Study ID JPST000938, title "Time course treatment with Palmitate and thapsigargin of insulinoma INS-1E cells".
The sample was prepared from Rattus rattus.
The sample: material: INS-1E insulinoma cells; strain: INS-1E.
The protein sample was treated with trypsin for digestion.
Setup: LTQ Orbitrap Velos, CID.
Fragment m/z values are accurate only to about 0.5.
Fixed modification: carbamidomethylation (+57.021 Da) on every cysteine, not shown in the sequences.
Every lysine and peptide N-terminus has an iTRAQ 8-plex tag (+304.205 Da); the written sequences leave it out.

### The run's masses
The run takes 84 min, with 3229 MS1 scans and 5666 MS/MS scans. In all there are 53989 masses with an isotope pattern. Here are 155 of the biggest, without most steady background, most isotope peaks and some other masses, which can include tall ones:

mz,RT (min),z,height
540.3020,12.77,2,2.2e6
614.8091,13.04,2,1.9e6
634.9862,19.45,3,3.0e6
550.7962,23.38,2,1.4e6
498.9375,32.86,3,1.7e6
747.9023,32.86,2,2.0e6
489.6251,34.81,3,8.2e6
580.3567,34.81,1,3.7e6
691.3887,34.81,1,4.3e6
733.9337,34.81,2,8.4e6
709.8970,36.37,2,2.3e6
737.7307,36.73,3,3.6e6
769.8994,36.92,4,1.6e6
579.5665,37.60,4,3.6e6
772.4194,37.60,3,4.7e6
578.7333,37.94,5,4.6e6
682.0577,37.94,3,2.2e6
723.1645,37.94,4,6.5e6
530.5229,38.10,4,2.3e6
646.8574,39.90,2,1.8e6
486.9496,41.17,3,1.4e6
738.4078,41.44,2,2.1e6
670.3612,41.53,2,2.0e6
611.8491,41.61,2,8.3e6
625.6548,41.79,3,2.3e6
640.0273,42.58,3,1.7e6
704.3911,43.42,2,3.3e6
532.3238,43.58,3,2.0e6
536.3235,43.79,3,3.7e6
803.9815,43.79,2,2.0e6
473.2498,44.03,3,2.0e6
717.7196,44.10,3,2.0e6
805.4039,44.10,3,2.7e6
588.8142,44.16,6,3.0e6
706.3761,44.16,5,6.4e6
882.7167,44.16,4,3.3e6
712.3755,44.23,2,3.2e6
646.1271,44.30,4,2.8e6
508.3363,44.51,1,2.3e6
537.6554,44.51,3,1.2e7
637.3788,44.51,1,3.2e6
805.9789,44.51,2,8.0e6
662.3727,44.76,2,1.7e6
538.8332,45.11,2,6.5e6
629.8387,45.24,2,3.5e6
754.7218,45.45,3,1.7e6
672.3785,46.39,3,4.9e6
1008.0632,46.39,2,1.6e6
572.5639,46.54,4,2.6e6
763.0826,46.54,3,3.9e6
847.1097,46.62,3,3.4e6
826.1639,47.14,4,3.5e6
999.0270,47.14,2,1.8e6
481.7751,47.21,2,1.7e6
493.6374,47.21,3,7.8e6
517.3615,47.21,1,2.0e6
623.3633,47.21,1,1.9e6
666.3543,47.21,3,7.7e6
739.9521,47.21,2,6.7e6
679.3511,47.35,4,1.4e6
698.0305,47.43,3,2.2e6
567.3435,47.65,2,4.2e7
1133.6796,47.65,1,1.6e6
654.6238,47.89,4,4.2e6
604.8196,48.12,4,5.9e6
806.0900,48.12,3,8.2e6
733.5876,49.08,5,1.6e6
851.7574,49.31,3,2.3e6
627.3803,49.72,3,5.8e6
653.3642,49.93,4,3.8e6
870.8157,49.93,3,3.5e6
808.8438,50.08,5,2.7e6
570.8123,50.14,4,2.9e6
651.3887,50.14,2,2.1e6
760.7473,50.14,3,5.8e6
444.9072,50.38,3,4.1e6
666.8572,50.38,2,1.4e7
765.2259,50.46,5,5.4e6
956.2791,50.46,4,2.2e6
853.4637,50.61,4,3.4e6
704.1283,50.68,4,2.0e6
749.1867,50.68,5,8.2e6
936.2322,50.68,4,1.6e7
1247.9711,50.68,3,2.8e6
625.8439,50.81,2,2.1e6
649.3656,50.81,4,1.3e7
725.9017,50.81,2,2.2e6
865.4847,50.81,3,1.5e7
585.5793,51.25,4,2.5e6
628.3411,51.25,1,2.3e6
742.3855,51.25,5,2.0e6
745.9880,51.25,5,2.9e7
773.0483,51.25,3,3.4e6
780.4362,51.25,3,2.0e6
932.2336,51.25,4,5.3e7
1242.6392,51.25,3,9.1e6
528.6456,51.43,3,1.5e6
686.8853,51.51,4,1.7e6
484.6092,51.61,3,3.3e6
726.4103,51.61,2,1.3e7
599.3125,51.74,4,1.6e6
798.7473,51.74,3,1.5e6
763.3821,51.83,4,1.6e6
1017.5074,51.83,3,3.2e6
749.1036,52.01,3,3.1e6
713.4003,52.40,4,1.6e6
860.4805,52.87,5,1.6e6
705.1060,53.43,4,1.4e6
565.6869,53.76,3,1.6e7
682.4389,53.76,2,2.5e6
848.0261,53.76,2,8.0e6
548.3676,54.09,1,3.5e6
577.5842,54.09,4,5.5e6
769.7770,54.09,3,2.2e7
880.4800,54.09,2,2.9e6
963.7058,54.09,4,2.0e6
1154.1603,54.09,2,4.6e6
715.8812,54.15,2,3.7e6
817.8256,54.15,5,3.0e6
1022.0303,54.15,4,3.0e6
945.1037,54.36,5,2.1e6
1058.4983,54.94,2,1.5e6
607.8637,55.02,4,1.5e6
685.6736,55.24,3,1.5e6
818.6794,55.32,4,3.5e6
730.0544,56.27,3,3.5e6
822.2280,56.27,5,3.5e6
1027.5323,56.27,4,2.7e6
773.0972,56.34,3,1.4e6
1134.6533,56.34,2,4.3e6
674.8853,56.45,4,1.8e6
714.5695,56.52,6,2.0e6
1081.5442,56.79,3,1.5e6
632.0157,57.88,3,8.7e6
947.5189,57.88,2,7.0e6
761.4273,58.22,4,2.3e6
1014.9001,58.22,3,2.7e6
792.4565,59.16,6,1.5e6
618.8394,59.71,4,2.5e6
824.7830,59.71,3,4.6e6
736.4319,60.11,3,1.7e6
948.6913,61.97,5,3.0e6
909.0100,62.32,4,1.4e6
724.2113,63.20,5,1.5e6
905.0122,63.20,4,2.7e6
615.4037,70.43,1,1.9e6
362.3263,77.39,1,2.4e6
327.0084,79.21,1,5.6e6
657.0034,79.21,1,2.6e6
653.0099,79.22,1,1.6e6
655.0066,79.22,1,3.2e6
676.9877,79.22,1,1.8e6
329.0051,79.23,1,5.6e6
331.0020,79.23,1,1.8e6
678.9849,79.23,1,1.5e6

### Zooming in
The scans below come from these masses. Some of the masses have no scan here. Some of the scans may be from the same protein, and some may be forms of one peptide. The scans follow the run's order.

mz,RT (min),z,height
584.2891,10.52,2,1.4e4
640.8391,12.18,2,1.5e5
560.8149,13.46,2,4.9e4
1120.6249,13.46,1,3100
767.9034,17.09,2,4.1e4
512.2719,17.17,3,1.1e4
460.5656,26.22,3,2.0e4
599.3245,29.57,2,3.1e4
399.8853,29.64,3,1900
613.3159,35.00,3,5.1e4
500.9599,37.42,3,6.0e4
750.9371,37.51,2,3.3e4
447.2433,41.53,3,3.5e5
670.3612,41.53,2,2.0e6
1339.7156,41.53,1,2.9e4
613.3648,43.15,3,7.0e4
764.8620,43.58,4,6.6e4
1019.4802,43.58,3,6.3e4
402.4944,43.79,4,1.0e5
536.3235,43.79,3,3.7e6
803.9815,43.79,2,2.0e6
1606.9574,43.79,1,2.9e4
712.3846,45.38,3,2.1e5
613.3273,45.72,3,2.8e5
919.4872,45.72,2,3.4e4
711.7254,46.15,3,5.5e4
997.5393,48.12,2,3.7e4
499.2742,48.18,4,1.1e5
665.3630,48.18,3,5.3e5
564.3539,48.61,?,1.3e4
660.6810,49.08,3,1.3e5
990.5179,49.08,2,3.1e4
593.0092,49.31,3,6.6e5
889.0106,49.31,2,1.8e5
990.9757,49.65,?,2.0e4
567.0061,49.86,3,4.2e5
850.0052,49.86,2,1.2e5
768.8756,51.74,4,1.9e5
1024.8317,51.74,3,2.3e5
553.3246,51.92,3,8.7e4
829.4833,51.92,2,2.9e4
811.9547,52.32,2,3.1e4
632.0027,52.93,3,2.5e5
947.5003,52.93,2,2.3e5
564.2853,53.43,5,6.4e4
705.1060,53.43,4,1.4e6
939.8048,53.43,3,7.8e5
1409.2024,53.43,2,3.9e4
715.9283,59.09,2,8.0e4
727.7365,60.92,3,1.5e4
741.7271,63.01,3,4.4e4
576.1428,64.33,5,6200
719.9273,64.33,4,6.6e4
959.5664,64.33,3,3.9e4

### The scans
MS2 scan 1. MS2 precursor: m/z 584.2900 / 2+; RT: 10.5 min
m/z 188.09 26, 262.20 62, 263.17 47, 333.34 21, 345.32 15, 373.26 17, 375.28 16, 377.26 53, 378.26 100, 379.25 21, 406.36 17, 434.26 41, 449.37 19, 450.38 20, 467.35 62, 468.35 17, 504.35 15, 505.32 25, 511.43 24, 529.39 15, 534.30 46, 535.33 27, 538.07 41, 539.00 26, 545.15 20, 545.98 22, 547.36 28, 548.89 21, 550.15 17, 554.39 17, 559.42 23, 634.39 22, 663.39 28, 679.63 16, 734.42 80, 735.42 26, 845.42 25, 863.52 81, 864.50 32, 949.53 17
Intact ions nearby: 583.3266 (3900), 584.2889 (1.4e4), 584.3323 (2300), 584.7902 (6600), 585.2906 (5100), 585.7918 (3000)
Sequence: EAEQACR
Confidence: probable
Other possibilities: none found
From: Nuclear mitotic apparatus protein 1 (Numa1, F1LW91, Rattus norvegicus)
Fragment matches: [(406.36, "a1 or y3"), (434.26, "b1"), (505.32, "b2"), (534.30, "y4"), (634.39, "b3"), (663.39, "y5"), (734.42, "y6"), (735.42, "y6 iso1")]

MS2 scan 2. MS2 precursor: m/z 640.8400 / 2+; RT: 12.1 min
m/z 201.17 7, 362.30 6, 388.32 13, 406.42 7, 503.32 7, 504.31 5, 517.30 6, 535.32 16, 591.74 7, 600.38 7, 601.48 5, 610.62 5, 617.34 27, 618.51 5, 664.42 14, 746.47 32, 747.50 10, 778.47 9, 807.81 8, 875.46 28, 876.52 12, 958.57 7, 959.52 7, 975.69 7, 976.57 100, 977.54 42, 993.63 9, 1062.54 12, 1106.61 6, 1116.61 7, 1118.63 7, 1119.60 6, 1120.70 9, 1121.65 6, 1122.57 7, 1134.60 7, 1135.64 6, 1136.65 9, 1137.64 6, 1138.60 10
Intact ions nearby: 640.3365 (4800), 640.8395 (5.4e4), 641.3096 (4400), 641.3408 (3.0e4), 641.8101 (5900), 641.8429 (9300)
Sequence: TEENSQLR
Confidence: confident
Other possibilities: none found
From: von Willebrand factor A domain-containing protein 5A (Vwa5a, Q75WE7, Rattus norvegicus)
Fragment matches: [(406.42, "b1"), (503.32, "y4"), (517.30, "b2-H2O"), (535.32, "b2"), (600.38, "y5-NH3"), (617.34, "y5"), (618.51, "y5 iso1"), (664.42, "b3"), (746.47, "y6"), (747.50, "y6 iso1"), (778.47, "b4"), (875.46, "y7"), (876.52, "y7 iso1"), (976.57, "b6-NH3"), (977.54, "b6-NH3 iso1"), (993.63, "b6"), (1106.61, "b7")]

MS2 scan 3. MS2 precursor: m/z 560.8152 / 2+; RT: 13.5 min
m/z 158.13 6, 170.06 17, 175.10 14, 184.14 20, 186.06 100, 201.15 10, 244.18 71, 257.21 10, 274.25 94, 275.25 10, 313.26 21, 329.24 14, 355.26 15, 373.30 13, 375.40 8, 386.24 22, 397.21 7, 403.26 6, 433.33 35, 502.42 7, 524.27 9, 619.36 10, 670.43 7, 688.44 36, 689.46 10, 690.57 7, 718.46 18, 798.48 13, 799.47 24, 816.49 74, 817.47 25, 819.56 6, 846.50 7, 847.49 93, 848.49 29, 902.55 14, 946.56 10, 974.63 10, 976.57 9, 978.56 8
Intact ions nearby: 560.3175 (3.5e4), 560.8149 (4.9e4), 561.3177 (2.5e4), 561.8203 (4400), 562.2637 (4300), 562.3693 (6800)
Sequence: QEGVEVR
Confidence: confident
Other possibilities: none found
From: UDP-glucuronic acid decarboxylase 1 (Uxs1, Q5PQX0, Rattus norvegicus)
Fragment matches: [(158.13, "y1-NH3"), (175.10, "y1"), (257.21, "y2-NH3"), (274.25, "y2"), (386.24, "y3-NH3"), (403.26, "y3"), (433.33, "b1"), (502.42, "y4"), (619.36, "b3"), (670.43, "y6-H2O"), (688.44, "y6"), (689.46, "y6 iso1"), (718.46, "b4"), (819.56, "a5"), (847.49, "b5"), (848.49, "b5 iso1"), (946.56, "b6")]

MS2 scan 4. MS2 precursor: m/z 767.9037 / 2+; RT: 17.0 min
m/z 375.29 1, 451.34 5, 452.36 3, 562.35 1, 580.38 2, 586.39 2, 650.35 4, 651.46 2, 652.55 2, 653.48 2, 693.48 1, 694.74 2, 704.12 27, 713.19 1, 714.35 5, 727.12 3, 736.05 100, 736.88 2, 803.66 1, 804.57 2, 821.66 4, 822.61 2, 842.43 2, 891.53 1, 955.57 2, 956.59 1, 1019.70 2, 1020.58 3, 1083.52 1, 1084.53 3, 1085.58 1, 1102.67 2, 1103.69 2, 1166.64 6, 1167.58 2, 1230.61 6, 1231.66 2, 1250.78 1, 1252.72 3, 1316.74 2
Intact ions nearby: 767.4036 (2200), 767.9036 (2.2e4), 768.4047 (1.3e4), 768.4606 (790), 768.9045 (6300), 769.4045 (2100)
Sequence: M(ox)M(ox)DQIEK
Confidence: probable
Other possibilities: none found
From: RAB guanine nucleotide exchange factor 1 (Rabgef1, A0A8I6ABA8, Rattus norvegicus)
Fragment matches: [(451.34, "y1"), (580.38, "y2"), (693.48, "y3"), (714.35, "b3"), (804.57, "y4-NH3"), (821.66, "y4"), (822.61, "y4 iso1"), (842.43, "b4"), (955.57, "b5"), (956.59, "b5 iso1"), (1084.53, "b6"), (1085.58, "b6 iso1")]

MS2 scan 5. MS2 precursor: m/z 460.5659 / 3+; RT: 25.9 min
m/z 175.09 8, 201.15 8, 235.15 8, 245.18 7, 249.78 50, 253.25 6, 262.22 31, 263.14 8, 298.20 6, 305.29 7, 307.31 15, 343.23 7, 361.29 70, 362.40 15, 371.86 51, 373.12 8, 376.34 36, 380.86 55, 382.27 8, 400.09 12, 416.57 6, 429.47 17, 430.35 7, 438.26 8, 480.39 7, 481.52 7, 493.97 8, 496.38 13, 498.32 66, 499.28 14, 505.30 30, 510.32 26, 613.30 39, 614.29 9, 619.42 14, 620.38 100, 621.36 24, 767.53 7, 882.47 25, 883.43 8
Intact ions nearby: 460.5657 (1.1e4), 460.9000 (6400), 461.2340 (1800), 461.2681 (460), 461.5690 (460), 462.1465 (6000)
Sequence: AEDFDHVSR
Confidence: confident
Other possibilities: none found
From: ubiquitinyl hydrolase 1 (Otud4, A0ABK0LA32, Rattus norvegicus)
Fragment matches: [(175.09, "y1"), (245.18, "y2-NH3"), (249.78, "y4^2"), (253.25, "b2^2"), (262.22, "y2"), (298.20, "y5-H2O^2"), (307.31, "y5^2"), (343.23, "y3-H2O"), (361.29, "y3"), (362.40, "y3 iso1"), (371.86, "y6-H2O^2"), (376.34, "b1"), (380.86, "y6^2"), (429.47, "y7-H2O^2"), (438.26, "y7^2"), (480.39, "y4-H2O"), (493.97, "y8-H2O^2"), (498.32, "y4"), (499.28, "y4 iso1"), (505.30, "b2"), (510.32, "b6^2"), (613.30, "y5"), (614.29, "y5 iso1"), (620.38, "b3"), (621.36, "b3 iso1"), (767.53, "b4"), (882.47, "b5"), (883.43, "b5 iso1")]

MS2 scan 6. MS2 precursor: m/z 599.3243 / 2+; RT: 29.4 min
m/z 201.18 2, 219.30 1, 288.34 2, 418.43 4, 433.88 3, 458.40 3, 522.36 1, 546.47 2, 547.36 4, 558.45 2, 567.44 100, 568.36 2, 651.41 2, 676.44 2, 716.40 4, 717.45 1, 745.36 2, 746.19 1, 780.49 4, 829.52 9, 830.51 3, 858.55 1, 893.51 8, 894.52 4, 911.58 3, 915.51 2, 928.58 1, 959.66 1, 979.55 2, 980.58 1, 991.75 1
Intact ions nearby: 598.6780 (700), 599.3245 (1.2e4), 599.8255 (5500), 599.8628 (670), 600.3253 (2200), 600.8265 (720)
Sequence: LEEM(ox)VTR
Confidence: probable
Other possibilities: none found
From: Tumor susceptibility gene 101 protein (Tsg101, Q6IRE4, Rattus norvegicus)
Fragment matches: [(418.43, "b1"), (547.36, "b2"), (651.41, "y5"), (676.44, "b3"), (780.49, "y6")]

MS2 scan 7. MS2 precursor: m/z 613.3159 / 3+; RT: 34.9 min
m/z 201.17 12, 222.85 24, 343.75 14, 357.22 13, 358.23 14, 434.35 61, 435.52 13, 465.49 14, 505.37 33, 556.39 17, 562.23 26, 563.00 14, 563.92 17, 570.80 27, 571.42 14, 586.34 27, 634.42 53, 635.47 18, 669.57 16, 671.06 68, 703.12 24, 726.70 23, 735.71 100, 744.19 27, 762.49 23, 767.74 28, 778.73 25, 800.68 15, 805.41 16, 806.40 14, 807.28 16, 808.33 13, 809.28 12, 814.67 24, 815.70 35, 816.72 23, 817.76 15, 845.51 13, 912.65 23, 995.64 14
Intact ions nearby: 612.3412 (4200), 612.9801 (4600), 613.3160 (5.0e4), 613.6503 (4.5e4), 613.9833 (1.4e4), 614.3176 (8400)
Sequence: EAEQM(ox)GGELERLR
Confidence: confident
Other possibilities: none found
From: Nuclear mitotic apparatus protein 1 (Numa1, F1LW91, Rattus norvegicus)
Fragment matches: [(222.85, "y3^2"), (434.35, "b1"), (435.52, "b1 iso1"), (465.49, "y8^2"), (505.37, "b2"), (556.39, "y4-NH3"), (634.42, "b3"), (635.47, "b3 iso1"), (703.12, "y12^2"), (762.49, "b4"), (815.70, "y6"), (816.72, "y6 iso1")]

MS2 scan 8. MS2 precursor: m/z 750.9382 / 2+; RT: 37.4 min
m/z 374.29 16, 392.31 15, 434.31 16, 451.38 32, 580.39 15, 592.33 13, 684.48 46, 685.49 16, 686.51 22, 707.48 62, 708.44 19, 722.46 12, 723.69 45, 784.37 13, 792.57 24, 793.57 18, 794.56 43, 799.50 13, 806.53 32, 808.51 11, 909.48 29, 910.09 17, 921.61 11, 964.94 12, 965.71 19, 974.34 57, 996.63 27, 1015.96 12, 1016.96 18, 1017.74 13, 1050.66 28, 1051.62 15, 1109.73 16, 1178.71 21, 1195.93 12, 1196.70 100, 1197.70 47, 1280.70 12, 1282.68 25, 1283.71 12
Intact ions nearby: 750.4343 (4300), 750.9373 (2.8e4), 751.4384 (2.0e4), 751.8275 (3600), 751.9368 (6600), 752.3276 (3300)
Sequence: SLSDTIEK
Confidence: confident
Other possibilities: none found
From: Dynactin subunit 1 (Dctn1, P28023, Rattus norvegicus)
Fragment matches: [(392.31, "b1"), (434.31, "y1-NH3"), (451.38, "y1"), (580.39, "y2"), (592.33, "b3"), (707.48, "b4"), (708.44, "b4 iso1"), (794.56, "y4"), (808.51, "b5"), (909.48, "y5"), (921.61, "b6"), (996.63, "y6"), (1050.66, "b7"), (1051.62, "b7 iso1"), (1109.73, "y7")]

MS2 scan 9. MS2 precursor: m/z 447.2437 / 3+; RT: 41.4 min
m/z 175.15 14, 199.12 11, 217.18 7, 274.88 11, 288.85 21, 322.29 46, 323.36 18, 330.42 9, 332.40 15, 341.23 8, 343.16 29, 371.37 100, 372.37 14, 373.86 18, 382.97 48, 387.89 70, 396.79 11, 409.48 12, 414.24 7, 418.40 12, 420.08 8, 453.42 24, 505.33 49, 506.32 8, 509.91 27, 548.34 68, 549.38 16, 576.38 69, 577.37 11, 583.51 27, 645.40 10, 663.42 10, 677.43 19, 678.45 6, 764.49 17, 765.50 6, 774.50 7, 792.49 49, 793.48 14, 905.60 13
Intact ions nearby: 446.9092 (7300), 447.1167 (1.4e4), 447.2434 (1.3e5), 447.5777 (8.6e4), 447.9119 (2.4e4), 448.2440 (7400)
Sequence: EAASELLM(ox)R
Confidence: confident
Other possibilities: none found
From: Spectrin beta chain (Sptbn1, A6JQC5, Rattus norvegicus)
Fragment matches: [(175.15, "y1"), (274.88, "y4^2"), (288.85, "b3^2"), (322.29, "y2"), (330.42, "y5-H2O^2"), (332.40, "b4^2"), (373.86, "y6-H2O^2"), (382.97, "y6^2"), (387.89, "b5-H2O^2"), (396.79, "b5^2"), (409.48, "y7-H2O^2"), (418.40, "y7^2"), (453.42, "b6^2"), (505.33, "b2"), (506.32, "b2 iso1"), (509.91, "b7^2"), (548.34, "y4"), (549.38, "y4 iso1"), (576.38, "b3"), (577.37, "b3 iso1"), (583.51, "b8^2"), (645.40, "b4-H2O"), (663.42, "b4"), (677.43, "y5"), (678.45, "y5 iso1"), (764.49, "y6"), (765.50, "y6 iso1"), (774.50, "b5-H2O"), (792.49, "b5"), (793.48, "b5 iso1"), (905.60, "b6")]

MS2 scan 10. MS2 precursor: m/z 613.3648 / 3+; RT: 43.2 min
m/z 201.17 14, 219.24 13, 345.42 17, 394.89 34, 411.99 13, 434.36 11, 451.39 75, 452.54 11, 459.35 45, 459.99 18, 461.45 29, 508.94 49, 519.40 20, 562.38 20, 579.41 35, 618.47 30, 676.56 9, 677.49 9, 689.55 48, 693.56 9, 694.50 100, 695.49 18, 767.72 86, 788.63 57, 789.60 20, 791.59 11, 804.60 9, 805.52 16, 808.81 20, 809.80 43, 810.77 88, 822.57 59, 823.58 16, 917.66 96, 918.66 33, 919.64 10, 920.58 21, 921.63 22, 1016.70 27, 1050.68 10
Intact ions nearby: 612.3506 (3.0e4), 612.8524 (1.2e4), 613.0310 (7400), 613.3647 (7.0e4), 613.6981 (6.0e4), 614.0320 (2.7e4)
Sequence: TIVAVEVQDQK
Confidence: confident
Other possibilities: none found
From: Kinesin-like protein KIF1A (Kif1a, F1M4A4, Rattus norvegicus)
Fragment matches: [(345.42, "b4^2"), (394.89, "b5^2"), (411.99, "y4^2"), (434.36, "y1-NH3"), (451.39, "y1"), (452.54, "y1 iso1"), (459.35, "b6^2"), (461.45, "y5^2"), (508.94, "b7^2"), (519.40, "b2"), (562.38, "y2-NH3"), (579.41, "y2"), (618.47, "b3"), (676.56, "y3-H2O"), (689.55, "b4"), (694.50, "y3"), (695.49, "y3 iso1"), (788.63, "b5"), (789.60, "b5 iso1"), (804.60, "y4-H2O"), (805.52, "y4-NH3"), (822.57, "y4"), (823.58, "y4 iso1"), (917.66, "b6"), (918.66, "b6 iso1"), (921.63, "y5"), (1016.70, "b7"), (1050.68, "y6")]

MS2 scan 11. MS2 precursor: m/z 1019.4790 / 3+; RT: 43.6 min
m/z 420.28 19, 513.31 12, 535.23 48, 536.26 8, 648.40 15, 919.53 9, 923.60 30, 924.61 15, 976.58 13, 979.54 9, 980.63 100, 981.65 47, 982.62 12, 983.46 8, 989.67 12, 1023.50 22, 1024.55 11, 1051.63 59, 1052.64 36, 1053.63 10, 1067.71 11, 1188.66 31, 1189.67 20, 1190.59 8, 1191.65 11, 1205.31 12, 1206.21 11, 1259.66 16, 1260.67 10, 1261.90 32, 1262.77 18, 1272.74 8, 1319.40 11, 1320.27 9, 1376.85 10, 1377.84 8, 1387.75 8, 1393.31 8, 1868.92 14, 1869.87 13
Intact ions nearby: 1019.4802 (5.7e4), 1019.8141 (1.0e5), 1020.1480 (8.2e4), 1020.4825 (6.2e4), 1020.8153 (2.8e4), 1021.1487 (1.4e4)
Sequence: DDIGCGTPACSACGAAHAGPALELQPR
Confidence: confident
Other possibilities: none found
From: Exosome complex exonuclease RRP44 (Dis3, B2RYL7, Rattus norvegicus)
Fragment matches: [(420.28, "b1"), (513.31, "y4"), (535.23, "b2"), (536.26, "b2 iso1"), (648.40, "b3"), (923.60, "y8"), (924.61, "y8 iso1"), (980.63, "y9"), (981.65, "y9 iso1"), (1023.50, "b7"), (1024.55, "b7 iso1"), (1051.63, "y10"), (1052.64, "y10 iso1"), (1067.71, "b19^2"), (1188.66, "y11"), (1189.67, "y11 iso1"), (1191.65, "b9"), (1205.31, "y24^2"), (1259.66, "y12"), (1260.67, "y12 iso1"), (1261.90, "y25^2"), (1272.74, "b23^2"), (1319.40, "y26^2"), (1387.75, "y14"), (1393.31, "b25^2"), (1868.92, "b16"), (1869.87, "b16 iso1")]

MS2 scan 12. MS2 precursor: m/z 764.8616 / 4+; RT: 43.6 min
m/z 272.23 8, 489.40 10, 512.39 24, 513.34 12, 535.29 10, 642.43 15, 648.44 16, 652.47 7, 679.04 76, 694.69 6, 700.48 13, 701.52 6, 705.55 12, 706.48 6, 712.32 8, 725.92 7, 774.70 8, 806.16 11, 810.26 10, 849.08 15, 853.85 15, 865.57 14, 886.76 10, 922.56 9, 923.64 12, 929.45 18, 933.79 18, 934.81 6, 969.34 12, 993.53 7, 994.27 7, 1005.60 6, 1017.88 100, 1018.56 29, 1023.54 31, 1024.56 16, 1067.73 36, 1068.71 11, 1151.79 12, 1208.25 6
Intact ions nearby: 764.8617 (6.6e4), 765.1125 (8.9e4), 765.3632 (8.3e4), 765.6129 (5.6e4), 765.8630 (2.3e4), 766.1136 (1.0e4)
The same neutral mass as scan 11, in a different charge state and at about the same time. Shared peaks include scan 11's b2, b3, b7, b19^2, y4 and y8.
Sequence: DDIGCGTPACSACGAAHAGPALELQPR
Confidence: confident
Other possibilities: none found
From: Exosome complex exonuclease RRP44 (Dis3, B2RYL7, Rattus norvegicus)
Fragment matches: [(272.23, "y2"), (512.39, "b7^2"), (513.34, "y4"), (535.29, "b2"), (642.43, "y5"), (648.44, "b3"), (679.04, "y20^3"), (694.69, "y14^2"), (705.55, "b4"), (706.48, "b4 iso1"), (774.70, "y15^2"), (810.26, "y16^2"), (853.85, "y17^2"), (865.57, "b5"), (922.56, "b6"), (923.64, "y8"), (933.79, "y18^2"), (969.34, "y19^2"), (1005.60, "b7-H2O"), (1017.88, "y20^2"), (1023.54, "b7"), (1024.56, "b7 iso1"), (1067.73, "b19^2"), (1151.79, "b21^2"), (1208.25, "b22^2")]

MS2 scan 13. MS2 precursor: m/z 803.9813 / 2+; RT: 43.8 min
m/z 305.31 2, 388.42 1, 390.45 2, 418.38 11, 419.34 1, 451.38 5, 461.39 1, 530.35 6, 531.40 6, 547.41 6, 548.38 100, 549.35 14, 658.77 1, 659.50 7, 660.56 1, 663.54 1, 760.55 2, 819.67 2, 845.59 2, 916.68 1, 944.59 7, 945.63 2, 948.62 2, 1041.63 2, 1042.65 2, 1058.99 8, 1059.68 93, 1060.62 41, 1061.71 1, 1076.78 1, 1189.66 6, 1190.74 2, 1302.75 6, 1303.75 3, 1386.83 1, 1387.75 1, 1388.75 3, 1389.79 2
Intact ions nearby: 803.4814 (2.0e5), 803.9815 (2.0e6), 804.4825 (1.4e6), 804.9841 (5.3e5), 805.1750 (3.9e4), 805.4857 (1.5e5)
Sequence: ILQEGVDPK
Confidence: confident
Other possibilities: none found
From: Trifunctional enzyme subunit alpha, mitochondrial (Hadha, Q64428, Rattus norvegicus)
Fragment matches: [(418.38, "b1"), (419.34, "b1 iso1"), (451.38, "y1"), (548.38, "y2"), (549.35, "y2 iso1"), (659.50, "b3"), (660.56, "b3 iso1"), (663.54, "y3"), (845.59, "b5"), (944.59, "b6"), (945.63, "b6 iso1"), (948.62, "y6"), (1041.63, "b7-H2O"), (1042.65, "b7-NH3"), (1059.68, "b7"), (1060.62, "b7 iso1"), (1189.66, "y8"), (1190.74, "y8 iso1")]

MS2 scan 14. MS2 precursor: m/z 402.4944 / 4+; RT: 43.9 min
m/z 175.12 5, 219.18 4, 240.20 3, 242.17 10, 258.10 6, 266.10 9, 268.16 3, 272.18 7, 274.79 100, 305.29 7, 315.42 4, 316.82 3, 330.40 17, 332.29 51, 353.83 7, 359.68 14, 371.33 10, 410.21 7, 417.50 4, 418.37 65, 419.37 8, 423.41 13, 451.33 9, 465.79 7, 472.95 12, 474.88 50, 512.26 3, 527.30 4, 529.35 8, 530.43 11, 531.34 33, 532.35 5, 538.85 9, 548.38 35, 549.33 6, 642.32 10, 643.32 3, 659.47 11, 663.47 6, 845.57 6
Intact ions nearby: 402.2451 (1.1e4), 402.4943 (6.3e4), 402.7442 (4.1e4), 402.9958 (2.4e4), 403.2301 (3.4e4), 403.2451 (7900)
The same neutral mass as scan 13, in a different charge state and at about the same time. Shared peaks include that scan's b1, b3, b5, y1, y2 and y3.
Sequence: ILQEGVDPK
Confidence: confident
Other possibilities: none found
From: Trifunctional enzyme subunit alpha, mitochondrial (Hadha, Q64428, Rattus norvegicus)
Fragment matches: [(274.79, "y2^2"), (330.40, "b3^2"), (332.29, "y3^2"), (410.21, "y5^2"), (418.37, "b1"), (419.37, "b1 iso1"), (423.41, "b5^2"), (451.33, "y1"), (465.79, "y6-H2O^2"), (472.95, "b6^2"), (474.88, "y6^2"), (531.34, "b2"), (532.35, "b2 iso1"), (538.85, "y7^2"), (548.38, "y2"), (549.33, "y2 iso1"), (659.47, "b3"), (663.47, "y3"), (845.57, "b5")]

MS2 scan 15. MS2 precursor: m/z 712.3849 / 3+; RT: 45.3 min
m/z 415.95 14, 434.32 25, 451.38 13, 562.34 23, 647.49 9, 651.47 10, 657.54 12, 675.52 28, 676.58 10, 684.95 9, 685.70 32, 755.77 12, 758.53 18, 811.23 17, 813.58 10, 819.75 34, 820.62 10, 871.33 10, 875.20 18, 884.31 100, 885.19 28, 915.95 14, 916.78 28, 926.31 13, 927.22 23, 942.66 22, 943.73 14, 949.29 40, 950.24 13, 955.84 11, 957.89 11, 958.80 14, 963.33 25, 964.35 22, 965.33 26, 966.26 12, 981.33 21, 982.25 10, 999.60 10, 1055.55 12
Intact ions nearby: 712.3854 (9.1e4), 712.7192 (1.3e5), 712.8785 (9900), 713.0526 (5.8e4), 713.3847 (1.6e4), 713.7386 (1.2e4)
Sequence: EQIM(ox)LQIEQERLER
Confidence: likely
Other possibilities: none found
From: MAP7 domain-containing protein 2 (Map7d2, D4A4L4, Rattus norvegicus), if the peptide is right
Fragment matches: [(415.95, "y6^2"), (434.32, "b1"), (562.34, "b2"), (647.49, "a3"), (657.54, "y10^2 or b3-H2O"), (675.52, "b3"), (676.58, "b3 iso1"), (916.78, "b12^2"), (981.33, "b13^2")]

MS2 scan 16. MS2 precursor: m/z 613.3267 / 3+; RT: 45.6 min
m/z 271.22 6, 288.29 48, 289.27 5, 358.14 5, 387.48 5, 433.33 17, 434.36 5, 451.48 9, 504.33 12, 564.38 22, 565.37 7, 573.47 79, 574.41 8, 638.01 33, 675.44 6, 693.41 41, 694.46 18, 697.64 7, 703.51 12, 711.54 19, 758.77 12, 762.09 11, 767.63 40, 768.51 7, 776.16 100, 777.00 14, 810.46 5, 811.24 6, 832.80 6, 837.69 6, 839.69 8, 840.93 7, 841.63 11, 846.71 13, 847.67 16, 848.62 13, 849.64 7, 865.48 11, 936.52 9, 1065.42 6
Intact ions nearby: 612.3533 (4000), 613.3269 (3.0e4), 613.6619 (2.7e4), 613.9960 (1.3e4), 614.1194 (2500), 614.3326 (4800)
Sequence: QALREAGDEFELR
Confidence: confident
Other possibilities: none found
From: Bcl-2-like protein 1 (Bcl2l1, P53563, Rattus norvegicus)
Fragment matches: [(271.22, "y2-NH3"), (288.29, "y2"), (387.48, "b4^2"), (433.33, "b1"), (434.36, "b1 iso1"), (504.33, "b2"), (564.38, "y4"), (565.37, "y4 iso1"), (573.47, "b8^2"), (638.01, "b9^2"), (675.44, "y5-H2O"), (693.41, "y5"), (694.46, "y5 iso1"), (703.51, "y12^2"), (711.54, "b10^2"), (776.16, "b11^2"), (865.48, "y7"), (936.52, "y8"), (1065.42, "y9")]

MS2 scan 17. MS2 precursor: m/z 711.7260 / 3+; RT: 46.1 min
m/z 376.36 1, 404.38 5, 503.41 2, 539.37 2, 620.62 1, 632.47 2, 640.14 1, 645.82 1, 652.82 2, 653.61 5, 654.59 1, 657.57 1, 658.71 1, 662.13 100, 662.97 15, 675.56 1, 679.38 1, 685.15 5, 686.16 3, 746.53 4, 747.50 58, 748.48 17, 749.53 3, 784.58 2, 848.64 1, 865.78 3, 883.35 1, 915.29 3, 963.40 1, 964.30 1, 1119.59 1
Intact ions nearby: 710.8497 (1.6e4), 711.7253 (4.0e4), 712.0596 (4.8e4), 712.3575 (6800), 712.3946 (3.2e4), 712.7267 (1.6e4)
Sequence: VVEDPGIRDTM(ox)LQALR
Confidence: possible
Other possibilities: none found
From: Stalled ribosome sensor GCN1 (Gcn1, F1LRI5, Rattus norvegicus), if the peptide is right
Fragment matches: [(404.38, "b1"), (632.47, "b3"), (747.50, "y6 or b4"), (865.78, "y15^2")]

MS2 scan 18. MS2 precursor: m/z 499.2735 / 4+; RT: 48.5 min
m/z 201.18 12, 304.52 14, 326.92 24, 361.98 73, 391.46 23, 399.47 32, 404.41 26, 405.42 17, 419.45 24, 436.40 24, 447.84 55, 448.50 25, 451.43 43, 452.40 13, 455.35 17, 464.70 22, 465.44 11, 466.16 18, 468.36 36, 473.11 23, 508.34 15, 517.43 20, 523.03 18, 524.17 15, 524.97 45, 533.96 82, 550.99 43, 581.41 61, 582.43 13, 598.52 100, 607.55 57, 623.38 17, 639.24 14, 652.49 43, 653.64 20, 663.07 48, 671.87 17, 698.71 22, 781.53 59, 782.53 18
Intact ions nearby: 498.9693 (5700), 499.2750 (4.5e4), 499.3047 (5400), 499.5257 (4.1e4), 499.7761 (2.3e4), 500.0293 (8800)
Sequence: YLAEFATGN(deam)DRK
Confidence: probable
Other possibilities: none found
From: 14-3-3 protein epsilon (Ywhae, P62260, Rattus norvegicus)
Fragment matches: [(304.52, "y2^2"), (361.98, "y3^2"), (419.45, "y4^2"), (447.84, "y5^2"), (451.43, "y1"), (452.40, "y1 iso1"), (468.36, "b1"), (533.96, "y7^2"), (550.99, "b7^2"), (581.41, "b2"), (582.43, "b2 iso1"), (607.55, "y2 or y8^2"), (652.49, "b3"), (653.64, "b3 iso1"), (671.87, "y9^2"), (781.53, "b4"), (782.53, "b4 iso1")]

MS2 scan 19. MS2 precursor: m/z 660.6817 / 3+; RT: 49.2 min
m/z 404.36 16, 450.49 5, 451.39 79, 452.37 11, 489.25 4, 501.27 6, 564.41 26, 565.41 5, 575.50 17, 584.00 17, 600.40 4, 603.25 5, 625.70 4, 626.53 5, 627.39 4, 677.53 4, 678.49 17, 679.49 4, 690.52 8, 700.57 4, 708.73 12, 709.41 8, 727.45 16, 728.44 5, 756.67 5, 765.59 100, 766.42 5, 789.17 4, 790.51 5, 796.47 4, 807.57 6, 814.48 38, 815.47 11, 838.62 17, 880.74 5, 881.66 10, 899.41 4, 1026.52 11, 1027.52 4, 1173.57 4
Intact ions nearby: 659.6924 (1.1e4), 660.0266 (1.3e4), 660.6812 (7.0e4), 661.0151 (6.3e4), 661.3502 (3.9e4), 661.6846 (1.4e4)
Sequence: VCYSPDFENLK
Confidence: confident
Other possibilities: none found
From: Glutathione S-transferase Mu 4 (Gstm4, Q5BK56, Rattus norvegicus)
Fragment matches: [(404.36, "b1"), (451.39, "y1"), (452.37, "y1 iso1"), (564.41, "b2 or y2"), (584.00, "y7^2"), (678.49, "y3"), (679.49, "y3 iso1"), (708.73, "b9^2 or y9^2"), (727.45, "b3"), (728.44, "b3 iso1"), (765.59, "b10^2"), (789.17, "y10^2"), (790.51, "y4-NH3"), (796.47, "b4-H2O"), (807.57, "y4"), (814.48, "b4"), (815.47, "b4 iso1"), (1026.52, "b6"), (1027.52, "b6 iso1"), (1173.57, "b7")]

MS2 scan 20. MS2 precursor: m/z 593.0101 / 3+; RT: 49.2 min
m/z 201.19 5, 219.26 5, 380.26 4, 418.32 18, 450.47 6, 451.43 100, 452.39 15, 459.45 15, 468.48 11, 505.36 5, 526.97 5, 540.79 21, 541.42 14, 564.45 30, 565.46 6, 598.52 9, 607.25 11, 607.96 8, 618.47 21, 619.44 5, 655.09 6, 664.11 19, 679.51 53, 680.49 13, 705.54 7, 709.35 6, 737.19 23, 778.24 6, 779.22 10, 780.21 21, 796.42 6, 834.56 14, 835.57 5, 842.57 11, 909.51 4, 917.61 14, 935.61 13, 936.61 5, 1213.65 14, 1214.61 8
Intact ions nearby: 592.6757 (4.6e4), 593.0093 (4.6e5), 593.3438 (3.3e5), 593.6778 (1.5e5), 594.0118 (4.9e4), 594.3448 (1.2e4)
Sequence: LSISETYDLK
Confidence: confident
Other possibilities: none found
From: Alpha-1-antiproteinase (SERPINA1, P34955, Bos taurus), a common contaminant
Fragment matches: [(418.32, "b1"), (451.43, "y1"), (452.39, "y1 iso1"), (459.45, "b6-H2O^2"), (468.48, "b6^2"), (505.36, "b2"), (540.79, "b7-H2O^2"), (564.45, "y2"), (565.46, "y2 iso1"), (598.52, "b8-H2O^2"), (607.25, "b8^2"), (618.47, "b3"), (619.44, "b3 iso1"), (655.09, "b9-H2O^2"), (664.11, "b9^2"), (679.51, "y3"), (705.54, "b4"), (834.56, "b5"), (835.57, "b5 iso1"), (842.57, "y4"), (917.61, "b6-H2O"), (935.61, "b6"), (936.61, "b6 iso1"), (1213.65, "b8"), (1214.61, "b8 iso1")]

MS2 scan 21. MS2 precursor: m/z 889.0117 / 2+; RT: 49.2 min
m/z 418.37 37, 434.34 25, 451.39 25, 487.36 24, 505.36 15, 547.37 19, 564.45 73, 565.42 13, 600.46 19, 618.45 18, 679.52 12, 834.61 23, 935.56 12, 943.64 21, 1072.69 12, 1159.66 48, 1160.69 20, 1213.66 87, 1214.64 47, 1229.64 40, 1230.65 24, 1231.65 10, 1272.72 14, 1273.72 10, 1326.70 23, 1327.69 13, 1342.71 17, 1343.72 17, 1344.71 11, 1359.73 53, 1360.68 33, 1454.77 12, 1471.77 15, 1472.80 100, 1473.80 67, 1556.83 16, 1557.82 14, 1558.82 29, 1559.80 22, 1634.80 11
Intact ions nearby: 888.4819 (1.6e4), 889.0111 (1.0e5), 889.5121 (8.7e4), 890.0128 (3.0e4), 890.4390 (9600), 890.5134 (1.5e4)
Same neutral mass as scan 20, at another charge and at about the same time. The peaks in common include that scan's b2, b3, b5, b6, b8, y1, y2 and y3.
Sequence: LSISETYDLK
Confidence: confident
Other possibilities: none found
From: Alpha-1-antiproteinase (SERPINA1, P34955, Bos taurus), a common contaminant
Fragment matches: [(418.37, "b1"), (434.34, "y1-NH3"), (451.39, "y1"), (487.36, "b2-H2O"), (505.36, "b2"), (547.37, "y2-NH3"), (564.45, "y2"), (565.42, "y2 iso1"), (600.46, "b3-H2O"), (618.45, "b3"), (679.52, "y3"), (834.61, "b5"), (935.56, "b6"), (943.64, "y5"), (1072.69, "y6"), (1159.66, "y7"), (1160.69, "y7 iso1"), (1213.66, "b8"), (1214.64, "b8 iso1"), (1272.72, "y8"), (1273.72, "y8 iso1"), (1326.70, "b9"), (1327.69, "b9 iso1"), (1342.71, "y9-NH3"), (1343.72, "y9-NH3 iso1"), (1359.73, "y9"), (1360.68, "y9 iso1")]

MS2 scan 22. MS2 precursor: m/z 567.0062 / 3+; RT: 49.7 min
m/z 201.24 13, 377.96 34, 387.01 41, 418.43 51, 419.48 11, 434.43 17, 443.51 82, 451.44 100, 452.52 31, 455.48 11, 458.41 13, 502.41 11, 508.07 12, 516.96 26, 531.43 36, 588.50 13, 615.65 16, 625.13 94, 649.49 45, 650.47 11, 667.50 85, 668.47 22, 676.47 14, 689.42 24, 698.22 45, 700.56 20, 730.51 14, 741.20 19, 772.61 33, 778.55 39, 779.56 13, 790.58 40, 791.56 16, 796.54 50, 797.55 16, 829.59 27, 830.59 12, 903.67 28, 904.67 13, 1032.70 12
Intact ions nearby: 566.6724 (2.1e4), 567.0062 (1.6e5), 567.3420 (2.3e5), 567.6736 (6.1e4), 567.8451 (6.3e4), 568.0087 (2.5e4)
Sequence: ILGTTLEDTK
Confidence: confident
Other possibilities: none found
From: von Willebrand factor A domain-containing protein 5A (Vwa5a, Q75WE7, Rattus norvegicus)
Fragment matches: [(387.01, "b5-H2O^2"), (418.43, "b1"), (419.48, "b1 iso1"), (434.43, "y1-NH3"), (443.51, "b6-H2O^2"), (451.44, "y1"), (455.48, "y5^2"), (508.07, "b7-H2O^2"), (516.96, "b7^2"), (531.43, "b2"), (588.50, "b3"), (625.13, "b9^2"), (649.49, "y3-H2O"), (667.50, "y3"), (668.47, "y3 iso1"), (689.42, "b4"), (772.61, "b5-H2O"), (778.55, "y4-H2O"), (779.56, "y4-H2O iso1"), (790.58, "b5"), (791.56, "b5 iso1"), (796.54, "y4"), (797.55, "y4 iso1"), (903.67, "b6"), (904.67, "b6 iso1"), (1032.70, "b7")]

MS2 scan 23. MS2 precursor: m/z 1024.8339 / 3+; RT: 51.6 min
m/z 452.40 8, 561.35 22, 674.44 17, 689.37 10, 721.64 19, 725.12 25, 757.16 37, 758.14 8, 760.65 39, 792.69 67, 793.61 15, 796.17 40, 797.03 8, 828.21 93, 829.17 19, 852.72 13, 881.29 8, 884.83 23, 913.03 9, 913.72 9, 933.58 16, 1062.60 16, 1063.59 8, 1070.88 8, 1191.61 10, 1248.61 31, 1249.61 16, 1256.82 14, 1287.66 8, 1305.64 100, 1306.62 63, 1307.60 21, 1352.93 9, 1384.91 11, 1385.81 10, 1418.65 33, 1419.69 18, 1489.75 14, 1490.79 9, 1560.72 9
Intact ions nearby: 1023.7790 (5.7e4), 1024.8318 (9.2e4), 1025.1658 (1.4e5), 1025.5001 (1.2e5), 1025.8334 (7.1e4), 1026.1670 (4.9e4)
Sequence: FARPCTQM(ox)EAAAIGGEECVLGLTDR
Confidence: confident
Other possibilities: none found
From: Elongator complex protein 1 (Elp1, Q8VHU4, Rattus norvegicus)
Fragment matches: [(452.40, "b1"), (561.35, "y5"), (674.44, "y6"), (721.64, "b9^2"), (757.16, "b10^2"), (792.69, "b11^2"), (828.21, "b12^2"), (881.29, "y17^2"), (884.83, "b13^2"), (913.03, "b14^2"), (933.58, "y8"), (1062.60, "y9"), (1063.59, "y9 iso1"), (1070.88, "b17^2"), (1191.61, "y10"), (1248.61, "y11"), (1249.61, "y11 iso1"), (1256.82, "b20^2"), (1287.66, "y12-H2O"), (1305.64, "y12"), (1306.62, "y12 iso1"), (1418.65, "y13"), (1419.69, "y13 iso1"), (1489.75, "y14"), (1490.79, "y14 iso1"), (1560.72, "y15")]

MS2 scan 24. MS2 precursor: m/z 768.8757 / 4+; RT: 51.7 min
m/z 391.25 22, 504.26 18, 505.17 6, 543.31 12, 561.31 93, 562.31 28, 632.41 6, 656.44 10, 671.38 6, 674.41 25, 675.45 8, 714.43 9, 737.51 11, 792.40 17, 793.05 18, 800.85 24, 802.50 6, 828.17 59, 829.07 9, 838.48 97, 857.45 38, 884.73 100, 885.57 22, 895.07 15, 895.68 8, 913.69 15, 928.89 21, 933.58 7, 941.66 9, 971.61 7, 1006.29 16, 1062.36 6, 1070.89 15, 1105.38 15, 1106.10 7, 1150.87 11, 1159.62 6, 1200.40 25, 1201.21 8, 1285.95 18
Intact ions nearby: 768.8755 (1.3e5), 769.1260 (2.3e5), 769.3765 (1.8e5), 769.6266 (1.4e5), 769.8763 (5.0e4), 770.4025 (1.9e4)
Same neutral mass as scan 23, at another charge and at about the same time. Shared peaks include that scan's b11^2, b12^2, b13^2, b17^2, y5, y6 and y8.
Sequence: FARPCTQM(ox)EAAAIGGEECVLGLTDR
Confidence: confident
Other possibilities: none found
From: Elongator complex protein 1 (Elp1, Q8VHU4, Rattus norvegicus)
Fragment matches: [(391.25, "y3"), (504.26, "y4"), (505.17, "y4 iso1"), (543.31, "y5-H2O"), (561.31, "y5"), (562.31, "y5 iso1"), (656.44, "y6-H2O"), (674.41, "y6"), (675.45, "y6 iso1"), (792.40, "b11^2"), (828.17, "b12^2"), (884.73, "b13^2"), (933.58, "y8"), (941.66, "b15^2"), (1006.29, "b16^2"), (1070.89, "b17^2"), (1150.87, "b18^2"), (1200.40, "b19^2")]

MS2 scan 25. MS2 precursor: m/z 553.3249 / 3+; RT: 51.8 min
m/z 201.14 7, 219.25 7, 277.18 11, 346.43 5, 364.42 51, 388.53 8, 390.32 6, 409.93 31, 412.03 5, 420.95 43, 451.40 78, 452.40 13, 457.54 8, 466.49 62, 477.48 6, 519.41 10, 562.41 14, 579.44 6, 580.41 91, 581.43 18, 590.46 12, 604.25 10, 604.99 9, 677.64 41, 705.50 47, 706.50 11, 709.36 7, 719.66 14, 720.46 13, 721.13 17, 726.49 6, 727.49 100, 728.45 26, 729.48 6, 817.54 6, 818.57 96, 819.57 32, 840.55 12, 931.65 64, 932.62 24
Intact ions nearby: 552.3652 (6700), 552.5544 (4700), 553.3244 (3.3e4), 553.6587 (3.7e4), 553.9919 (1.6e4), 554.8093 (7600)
Sequence: TLADIIM(ox)EK
Confidence: confident
Other possibilities: none found
From: Bystin (Bysl, Q80WL2, Rattus norvegicus)
Fragment matches: [(364.42, "y3^2"), (409.93, "b5^2"), (412.03, "y4-H2O^2"), (420.95, "y4^2"), (451.40, "y1"), (452.40, "y1 iso1"), (457.54, "b6-H2O^2"), (466.49, "b6^2"), (477.48, "y5^2"), (519.41, "b2"), (562.41, "a3 or y2-H2O"), (580.41, "y2"), (581.43, "y2 iso1"), (590.46, "b3"), (604.25, "b8^2"), (705.50, "b4"), (706.50, "b4 iso1"), (709.36, "y3-H2O"), (727.49, "y3"), (728.45, "y3 iso1"), (818.57, "b5"), (819.57, "b5 iso1"), (840.55, "y4"), (931.65, "b6"), (932.62, "b6 iso1")]

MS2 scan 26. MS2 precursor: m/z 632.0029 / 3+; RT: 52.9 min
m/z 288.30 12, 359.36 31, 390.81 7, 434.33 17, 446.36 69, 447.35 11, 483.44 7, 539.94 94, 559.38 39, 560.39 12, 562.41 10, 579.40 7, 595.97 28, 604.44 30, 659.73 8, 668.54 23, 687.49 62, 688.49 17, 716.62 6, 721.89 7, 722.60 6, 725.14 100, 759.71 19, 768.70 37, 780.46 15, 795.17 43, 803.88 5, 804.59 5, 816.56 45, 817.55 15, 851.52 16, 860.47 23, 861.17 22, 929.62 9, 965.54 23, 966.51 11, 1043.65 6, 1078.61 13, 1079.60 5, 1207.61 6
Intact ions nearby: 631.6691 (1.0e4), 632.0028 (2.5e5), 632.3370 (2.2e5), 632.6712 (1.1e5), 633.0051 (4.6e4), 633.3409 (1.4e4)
Sequence: EQW(diox)ANLEQLSAIR
Confidence: probable
Other possibilities: none found
From: Spectrin beta chain (Sptbn1, A6JQC5, Rattus norvegicus)
Fragment matches: [(288.30, "y2"), (359.36, "y3"), (390.81, "b3^2"), (434.33, "b1"), (446.36, "y4"), (447.35, "y4 iso1"), (483.44, "b5^2"), (539.94, "b6^2"), (559.38, "y5"), (560.39, "y5 iso1"), (562.41, "b2"), (604.44, "b7^2"), (668.54, "b8^2"), (687.49, "y6"), (688.49, "y6 iso1"), (721.89, "y12-H2O^2"), (725.14, "b9^2"), (759.71, "b10-H2O^2"), (768.70, "b10^2"), (780.46, "b3"), (795.17, "b11-H2O^2"), (803.88, "b11^2"), (816.56, "y7"), (817.55, "y7 iso1"), (851.52, "b4"), (860.47, "b12^2"), (929.62, "y8"), (965.54, "b5"), (966.51, "b5 iso1"), (1043.65, "y9"), (1078.61, "b6"), (1079.60, "b6 iso1"), (1207.61, "b7")]

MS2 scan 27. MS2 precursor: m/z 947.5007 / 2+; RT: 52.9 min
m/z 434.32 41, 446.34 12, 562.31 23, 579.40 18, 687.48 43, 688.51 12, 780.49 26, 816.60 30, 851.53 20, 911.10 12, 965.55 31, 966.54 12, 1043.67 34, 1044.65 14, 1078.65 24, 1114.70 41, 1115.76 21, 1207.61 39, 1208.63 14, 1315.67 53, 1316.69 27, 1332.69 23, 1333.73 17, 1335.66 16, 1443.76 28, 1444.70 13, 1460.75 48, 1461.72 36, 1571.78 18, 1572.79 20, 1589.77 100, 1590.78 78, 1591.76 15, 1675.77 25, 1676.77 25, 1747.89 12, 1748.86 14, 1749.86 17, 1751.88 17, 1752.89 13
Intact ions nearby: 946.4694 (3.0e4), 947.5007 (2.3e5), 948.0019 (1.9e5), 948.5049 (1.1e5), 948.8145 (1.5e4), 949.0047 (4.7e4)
Same neutral mass as scan 26, at another charge and at about the same time. Shared peaks include scan 26's b4, b5, b6, b7, y4, y6, y7 and y9.
Sequence: EQW(diox)ANLEQLSAIR
Confidence: probable
Other possibilities: none found
From: Spectrin beta chain (Sptbn1, A6JQC5, Rattus norvegicus)
Fragment matches: [(434.32, "b1"), (446.34, "y4"), (562.31, "b2"), (687.48, "y6"), (688.51, "y6 iso1"), (780.49, "b3"), (816.60, "y7"), (851.53, "b4"), (965.55, "b5"), (966.54, "b5 iso1"), (1043.67, "y9"), (1044.65, "y9 iso1"), (1078.65, "b6"), (1114.70, "y10"), (1115.76, "y10 iso1"), (1207.61, "b7"), (1208.63, "b7 iso1"), (1332.69, "y11"), (1333.73, "y11 iso1"), (1335.66, "b8"), (1443.76, "y12-NH3"), (1444.70, "y12-NH3 iso1"), (1460.75, "y12"), (1461.72, "y12 iso1")]

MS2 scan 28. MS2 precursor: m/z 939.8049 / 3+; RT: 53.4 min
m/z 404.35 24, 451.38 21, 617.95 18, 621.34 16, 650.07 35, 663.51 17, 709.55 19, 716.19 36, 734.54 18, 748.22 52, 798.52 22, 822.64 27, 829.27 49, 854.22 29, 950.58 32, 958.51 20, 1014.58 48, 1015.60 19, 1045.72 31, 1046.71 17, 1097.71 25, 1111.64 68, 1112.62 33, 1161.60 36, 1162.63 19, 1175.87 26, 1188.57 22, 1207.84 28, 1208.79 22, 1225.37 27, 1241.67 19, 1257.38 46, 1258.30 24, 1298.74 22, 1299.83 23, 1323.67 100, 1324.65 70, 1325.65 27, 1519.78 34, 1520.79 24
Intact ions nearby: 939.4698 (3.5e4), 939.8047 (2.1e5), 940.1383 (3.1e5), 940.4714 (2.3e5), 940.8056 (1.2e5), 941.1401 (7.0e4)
Sequence: VTGFLCEPDPVHFSEAM(ox)EK
Confidence: confident
Other possibilities: none found
From: Alpha-1,3/1,6-mannosyltransferase ALG2 (Alg2, A6KJG8, Rattus norvegicus)
Fragment matches: [(404.35, "b1"), (451.38, "y1"), (650.07, "y8^2"), (709.55, "b4"), (748.22, "y10^2"), (798.52, "y4"), (822.64, "b5"), (829.27, "b12^2"), (854.22, "y12^2"), (1014.58, "y6"), (1015.60, "y6 iso1"), (1111.64, "b7"), (1112.62, "b7 iso1"), (1161.60, "y7"), (1162.63, "y7 iso1"), (1207.84, "y18^2"), (1298.74, "y8"), (1323.67, "b9"), (1324.65, "b9 iso1"), (1519.78, "b11"), (1520.79, "b11 iso1")]

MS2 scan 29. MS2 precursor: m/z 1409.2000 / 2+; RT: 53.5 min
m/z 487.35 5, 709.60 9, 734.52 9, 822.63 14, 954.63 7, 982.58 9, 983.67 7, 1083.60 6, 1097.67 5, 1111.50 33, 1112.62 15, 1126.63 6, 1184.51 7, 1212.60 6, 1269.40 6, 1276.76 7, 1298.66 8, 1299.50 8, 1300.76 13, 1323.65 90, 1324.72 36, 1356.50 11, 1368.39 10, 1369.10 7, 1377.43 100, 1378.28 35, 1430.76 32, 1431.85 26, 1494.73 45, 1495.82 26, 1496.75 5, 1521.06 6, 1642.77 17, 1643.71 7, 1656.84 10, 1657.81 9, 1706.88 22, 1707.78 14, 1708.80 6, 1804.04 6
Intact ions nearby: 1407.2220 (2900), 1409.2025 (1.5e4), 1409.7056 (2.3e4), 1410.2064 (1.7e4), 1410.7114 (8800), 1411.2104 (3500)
Same neutral mass as scan 28, at another charge and at about the same time. Recurring here: that scan's b4, b5, b7, b9 and y8.
Sequence: VTGFLCEPDPVHFSEAM(ox)EK
Confidence: confident
Other possibilities: none found
From: Alpha-1,3/1,6-mannosyltransferase ALG2 (Alg2, A6KJG8, Rattus norvegicus)
Fragment matches: [(487.35, "b2-H2O"), (709.60, "b4"), (822.63, "b5"), (954.63, "a6"), (982.58, "b6"), (983.67, "b6 iso1"), (1083.60, "a7"), (1111.50, "b7"), (1112.62, "b7 iso1"), (1298.66, "y8"), (1323.65, "b9"), (1324.72, "b9 iso1"), (1494.73, "y10"), (1495.82, "y10 iso1"), (1656.84, "b12"), (1657.81, "b12 iso1"), (1706.88, "y12"), (1707.78, "y12 iso1"), (1804.04, "b13")]

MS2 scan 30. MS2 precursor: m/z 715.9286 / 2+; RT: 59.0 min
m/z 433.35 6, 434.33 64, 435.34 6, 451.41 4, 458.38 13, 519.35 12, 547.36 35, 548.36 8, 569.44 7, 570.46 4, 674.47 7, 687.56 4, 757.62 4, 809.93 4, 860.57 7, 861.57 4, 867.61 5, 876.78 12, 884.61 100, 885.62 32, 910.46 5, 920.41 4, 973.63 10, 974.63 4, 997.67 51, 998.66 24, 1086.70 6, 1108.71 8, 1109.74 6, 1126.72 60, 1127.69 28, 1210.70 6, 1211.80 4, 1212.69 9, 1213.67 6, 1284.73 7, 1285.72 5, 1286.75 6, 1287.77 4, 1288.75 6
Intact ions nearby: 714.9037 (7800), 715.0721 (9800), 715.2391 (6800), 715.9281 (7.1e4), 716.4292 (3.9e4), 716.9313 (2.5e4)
Sequence: ELPLSELLGR
Confidence: confident
Other possibilities: none found
From: Serine/threonine kinase 19 (Whr1, A0A8I5ZJ96, Rattus norvegicus)
Fragment matches: [(434.33, "b1"), (435.34, "b1 iso1"), (458.38, "y4"), (519.35, "a2"), (547.36, "b2"), (548.36, "b2 iso1"), (569.44, "y5-H2O"), (674.47, "y6"), (757.62, "b4"), (867.61, "y8-NH3"), (884.61, "y8"), (885.62, "y8 iso1"), (973.63, "b6"), (974.63, "b6 iso1"), (997.67, "y9"), (998.66, "y9 iso1"), (1086.70, "b7")]

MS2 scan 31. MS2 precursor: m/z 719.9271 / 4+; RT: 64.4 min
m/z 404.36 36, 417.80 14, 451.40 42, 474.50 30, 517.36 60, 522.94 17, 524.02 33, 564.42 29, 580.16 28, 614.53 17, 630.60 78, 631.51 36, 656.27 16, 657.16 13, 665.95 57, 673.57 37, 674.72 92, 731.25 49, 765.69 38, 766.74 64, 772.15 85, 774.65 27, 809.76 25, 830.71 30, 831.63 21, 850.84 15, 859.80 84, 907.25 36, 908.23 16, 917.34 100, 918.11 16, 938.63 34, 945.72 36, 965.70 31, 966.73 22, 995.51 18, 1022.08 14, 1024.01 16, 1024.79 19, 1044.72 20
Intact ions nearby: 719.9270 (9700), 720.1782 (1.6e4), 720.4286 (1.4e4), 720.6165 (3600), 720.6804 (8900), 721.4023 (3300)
Sequence: VIIAEDVDGEALSTLVLNRLK
Confidence: confident
Other possibilities: none found
From: 60 kDa heat shock protein, mitochondrial (Hspd1, P63039, Rattus norvegicus)
Fragment matches: [(404.36, "b1"), (417.80, "y4^2"), (451.40, "y1"), (474.50, "y5^2"), (517.36, "b2"), (522.94, "b7^2"), (524.02, "y6^2"), (564.42, "y2"), (630.60, "b3"), (631.51, "b3 iso1"), (673.57, "b10^2"), (674.72, "y9^2"), (731.25, "y10^2"), (765.69, "b12^2"), (766.74, "y11^2"), (830.71, "b5"), (850.84, "y13-H2O^2 or b14-H2O^2"), (859.80, "y13^2 or b14^2"), (907.25, "b15-H2O^2"), (917.34, "y14^2"), (945.72, "b6"), (965.70, "b16^2"), (1022.08, "b17^2"), (1024.01, "y16^2"), (1044.72, "b7")]

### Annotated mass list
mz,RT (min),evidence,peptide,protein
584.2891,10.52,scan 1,EAEQACR,Numa1
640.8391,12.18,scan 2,TEENSQLR,Vwa5a
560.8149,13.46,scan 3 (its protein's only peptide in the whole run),QEGVEVR,Uxs1 (rests on one peptide)
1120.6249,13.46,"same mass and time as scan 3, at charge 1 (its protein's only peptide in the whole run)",QEGVEVR,Uxs1 (rests on one peptide)
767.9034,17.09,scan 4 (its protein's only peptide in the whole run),M(ox)M(ox)DQIEK,Rabgef1 (rests on one peptide)
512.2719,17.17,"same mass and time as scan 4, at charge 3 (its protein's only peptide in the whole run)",M(ox)M(ox)DQIEK,Rabgef1 (rests on one peptide)
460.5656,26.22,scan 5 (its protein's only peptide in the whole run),AEDFDHVSR,Otud4 (rests on one peptide)
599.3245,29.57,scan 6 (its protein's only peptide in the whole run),LEEM(ox)VTR,Tsg101 (rests on one peptide)
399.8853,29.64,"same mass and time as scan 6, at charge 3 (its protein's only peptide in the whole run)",LEEM(ox)VTR,Tsg101 (rests on one peptide)
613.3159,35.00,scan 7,EAEQM(ox)GGELERLR,Numa1
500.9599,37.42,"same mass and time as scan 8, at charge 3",SLSDTIEK,Dctn1
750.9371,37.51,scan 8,SLSDTIEK,Dctn1
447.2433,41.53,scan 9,EAASELLM(ox)R,Sptbn1
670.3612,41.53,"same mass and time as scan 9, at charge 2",EAASELLM(ox)R,Sptbn1
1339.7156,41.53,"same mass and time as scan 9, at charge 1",EAASELLM(ox)R,Sptbn1
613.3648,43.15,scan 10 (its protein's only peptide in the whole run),TIVAVEVQDQK,Kif1a (rests on one peptide)
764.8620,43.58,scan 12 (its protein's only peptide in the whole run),DDIGCGTPACSACGAAHAGPALELQPR,Dis3 (rests on one peptide)
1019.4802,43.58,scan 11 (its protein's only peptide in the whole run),DDIGCGTPACSACGAAHAGPALELQPR,Dis3 (rests on one peptide)
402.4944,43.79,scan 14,ILQEGVDPK,Hadha
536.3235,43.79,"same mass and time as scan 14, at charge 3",ILQEGVDPK,Hadha
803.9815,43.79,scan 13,ILQEGVDPK,Hadha
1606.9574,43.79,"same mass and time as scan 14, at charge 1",ILQEGVDPK,Hadha
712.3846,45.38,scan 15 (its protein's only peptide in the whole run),EQIM(ox)LQIEQERLER (uncertain),"Map7d2, if the peptide is right (rests on one peptide)"
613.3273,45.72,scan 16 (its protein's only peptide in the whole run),QALREAGDEFELR,Bcl2l1 (rests on one peptide)
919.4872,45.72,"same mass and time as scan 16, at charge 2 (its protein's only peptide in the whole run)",QALREAGDEFELR,Bcl2l1 (rests on one peptide)
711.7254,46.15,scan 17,VVEDPGIRDTM(ox)LQALR (uncertain),"Gcn1, if the peptide is right"
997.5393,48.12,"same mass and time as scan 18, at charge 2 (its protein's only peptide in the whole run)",YLAEFATGN(deam)DRK,Ywhae (rests on one peptide)
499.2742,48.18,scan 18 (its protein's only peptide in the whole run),YLAEFATGN(deam)DRK,Ywhae (rests on one peptide)
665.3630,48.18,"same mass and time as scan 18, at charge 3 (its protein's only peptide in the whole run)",YLAEFATGN(deam)DRK,Ywhae (rests on one peptide)
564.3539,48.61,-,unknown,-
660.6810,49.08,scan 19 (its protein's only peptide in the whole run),VCYSPDFENLK,Gstm4 (rests on one peptide)
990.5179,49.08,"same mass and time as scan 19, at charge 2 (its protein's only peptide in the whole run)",VCYSPDFENLK,Gstm4 (rests on one peptide)
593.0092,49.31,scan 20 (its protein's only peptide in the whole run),LSISETYDLK,"SERPINA1 of Bos taurus, a contaminant (rests on one peptide)"
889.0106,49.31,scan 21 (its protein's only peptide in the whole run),LSISETYDLK,"SERPINA1 of Bos taurus, a contaminant (rests on one peptide)"
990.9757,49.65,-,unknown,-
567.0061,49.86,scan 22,ILGTTLEDTK,Vwa5a
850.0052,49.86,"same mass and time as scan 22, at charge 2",ILGTTLEDTK,Vwa5a
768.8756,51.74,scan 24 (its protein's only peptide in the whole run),FARPCTQM(ox)EAAAIGGEECVLGLTDR,Elp1 (rests on one peptide)
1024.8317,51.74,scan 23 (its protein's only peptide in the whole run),FARPCTQM(ox)EAAAIGGEECVLGLTDR,Elp1 (rests on one peptide)
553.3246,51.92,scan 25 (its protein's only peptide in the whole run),TLADIIM(ox)EK,Bysl (rests on one peptide)
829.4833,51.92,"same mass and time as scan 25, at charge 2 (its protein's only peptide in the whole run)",TLADIIM(ox)EK,Bysl (rests on one peptide)
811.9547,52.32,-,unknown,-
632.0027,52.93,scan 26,EQW(diox)ANLEQLSAIR,Sptbn1
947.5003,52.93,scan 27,EQW(diox)ANLEQLSAIR,Sptbn1
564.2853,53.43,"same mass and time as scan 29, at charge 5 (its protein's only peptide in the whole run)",VTGFLCEPDPVHFSEAM(ox)EK,Alg2 (rests on one peptide)
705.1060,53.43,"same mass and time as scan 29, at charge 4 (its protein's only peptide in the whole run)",VTGFLCEPDPVHFSEAM(ox)EK,Alg2 (rests on one peptide)
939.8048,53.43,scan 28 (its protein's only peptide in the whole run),VTGFLCEPDPVHFSEAM(ox)EK,Alg2 (rests on one peptide)
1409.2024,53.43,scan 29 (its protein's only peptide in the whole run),VTGFLCEPDPVHFSEAM(ox)EK,Alg2 (rests on one peptide)
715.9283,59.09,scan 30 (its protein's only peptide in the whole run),ELPLSELLGR,Whr1 (rests on one peptide)
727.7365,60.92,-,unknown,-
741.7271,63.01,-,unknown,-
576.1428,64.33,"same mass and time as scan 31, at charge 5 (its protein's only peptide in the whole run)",VIIAEDVDGEALSTLVLNRLK,Hspd1 (rests on one peptide)
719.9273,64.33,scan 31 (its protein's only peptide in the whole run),VIIAEDVDGEALSTLVLNRLK,Hspd1 (rests on one peptide)
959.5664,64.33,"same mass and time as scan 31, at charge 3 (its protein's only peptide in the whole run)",VIIAEDVDGEALSTLVLNRLK,Hspd1 (rests on one peptide)

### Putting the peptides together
- Scans 1 and 7: 2 peptides of Nuclear mitotic apparatus protein 1 (Numa1, F1LW91, Rattus norvegicus). These scans cover residues 960-972 and 1662-1668 of its 2106 residues.
- Scans 2 and 22: 2 peptides of von Willebrand factor A domain-containing protein 5A (Vwa5a, Q75WE7, Rattus norvegicus). These scans cover residues 298-305 and 713-722 of its 822 residues.
- Scans 9, 26 and 27: 2 peptides of Spectrin beta chain (Sptbn1, A6JQC5, Rattus norvegicus). These scans cover residues 724-736 and 1262-1270 of its 2363 residues.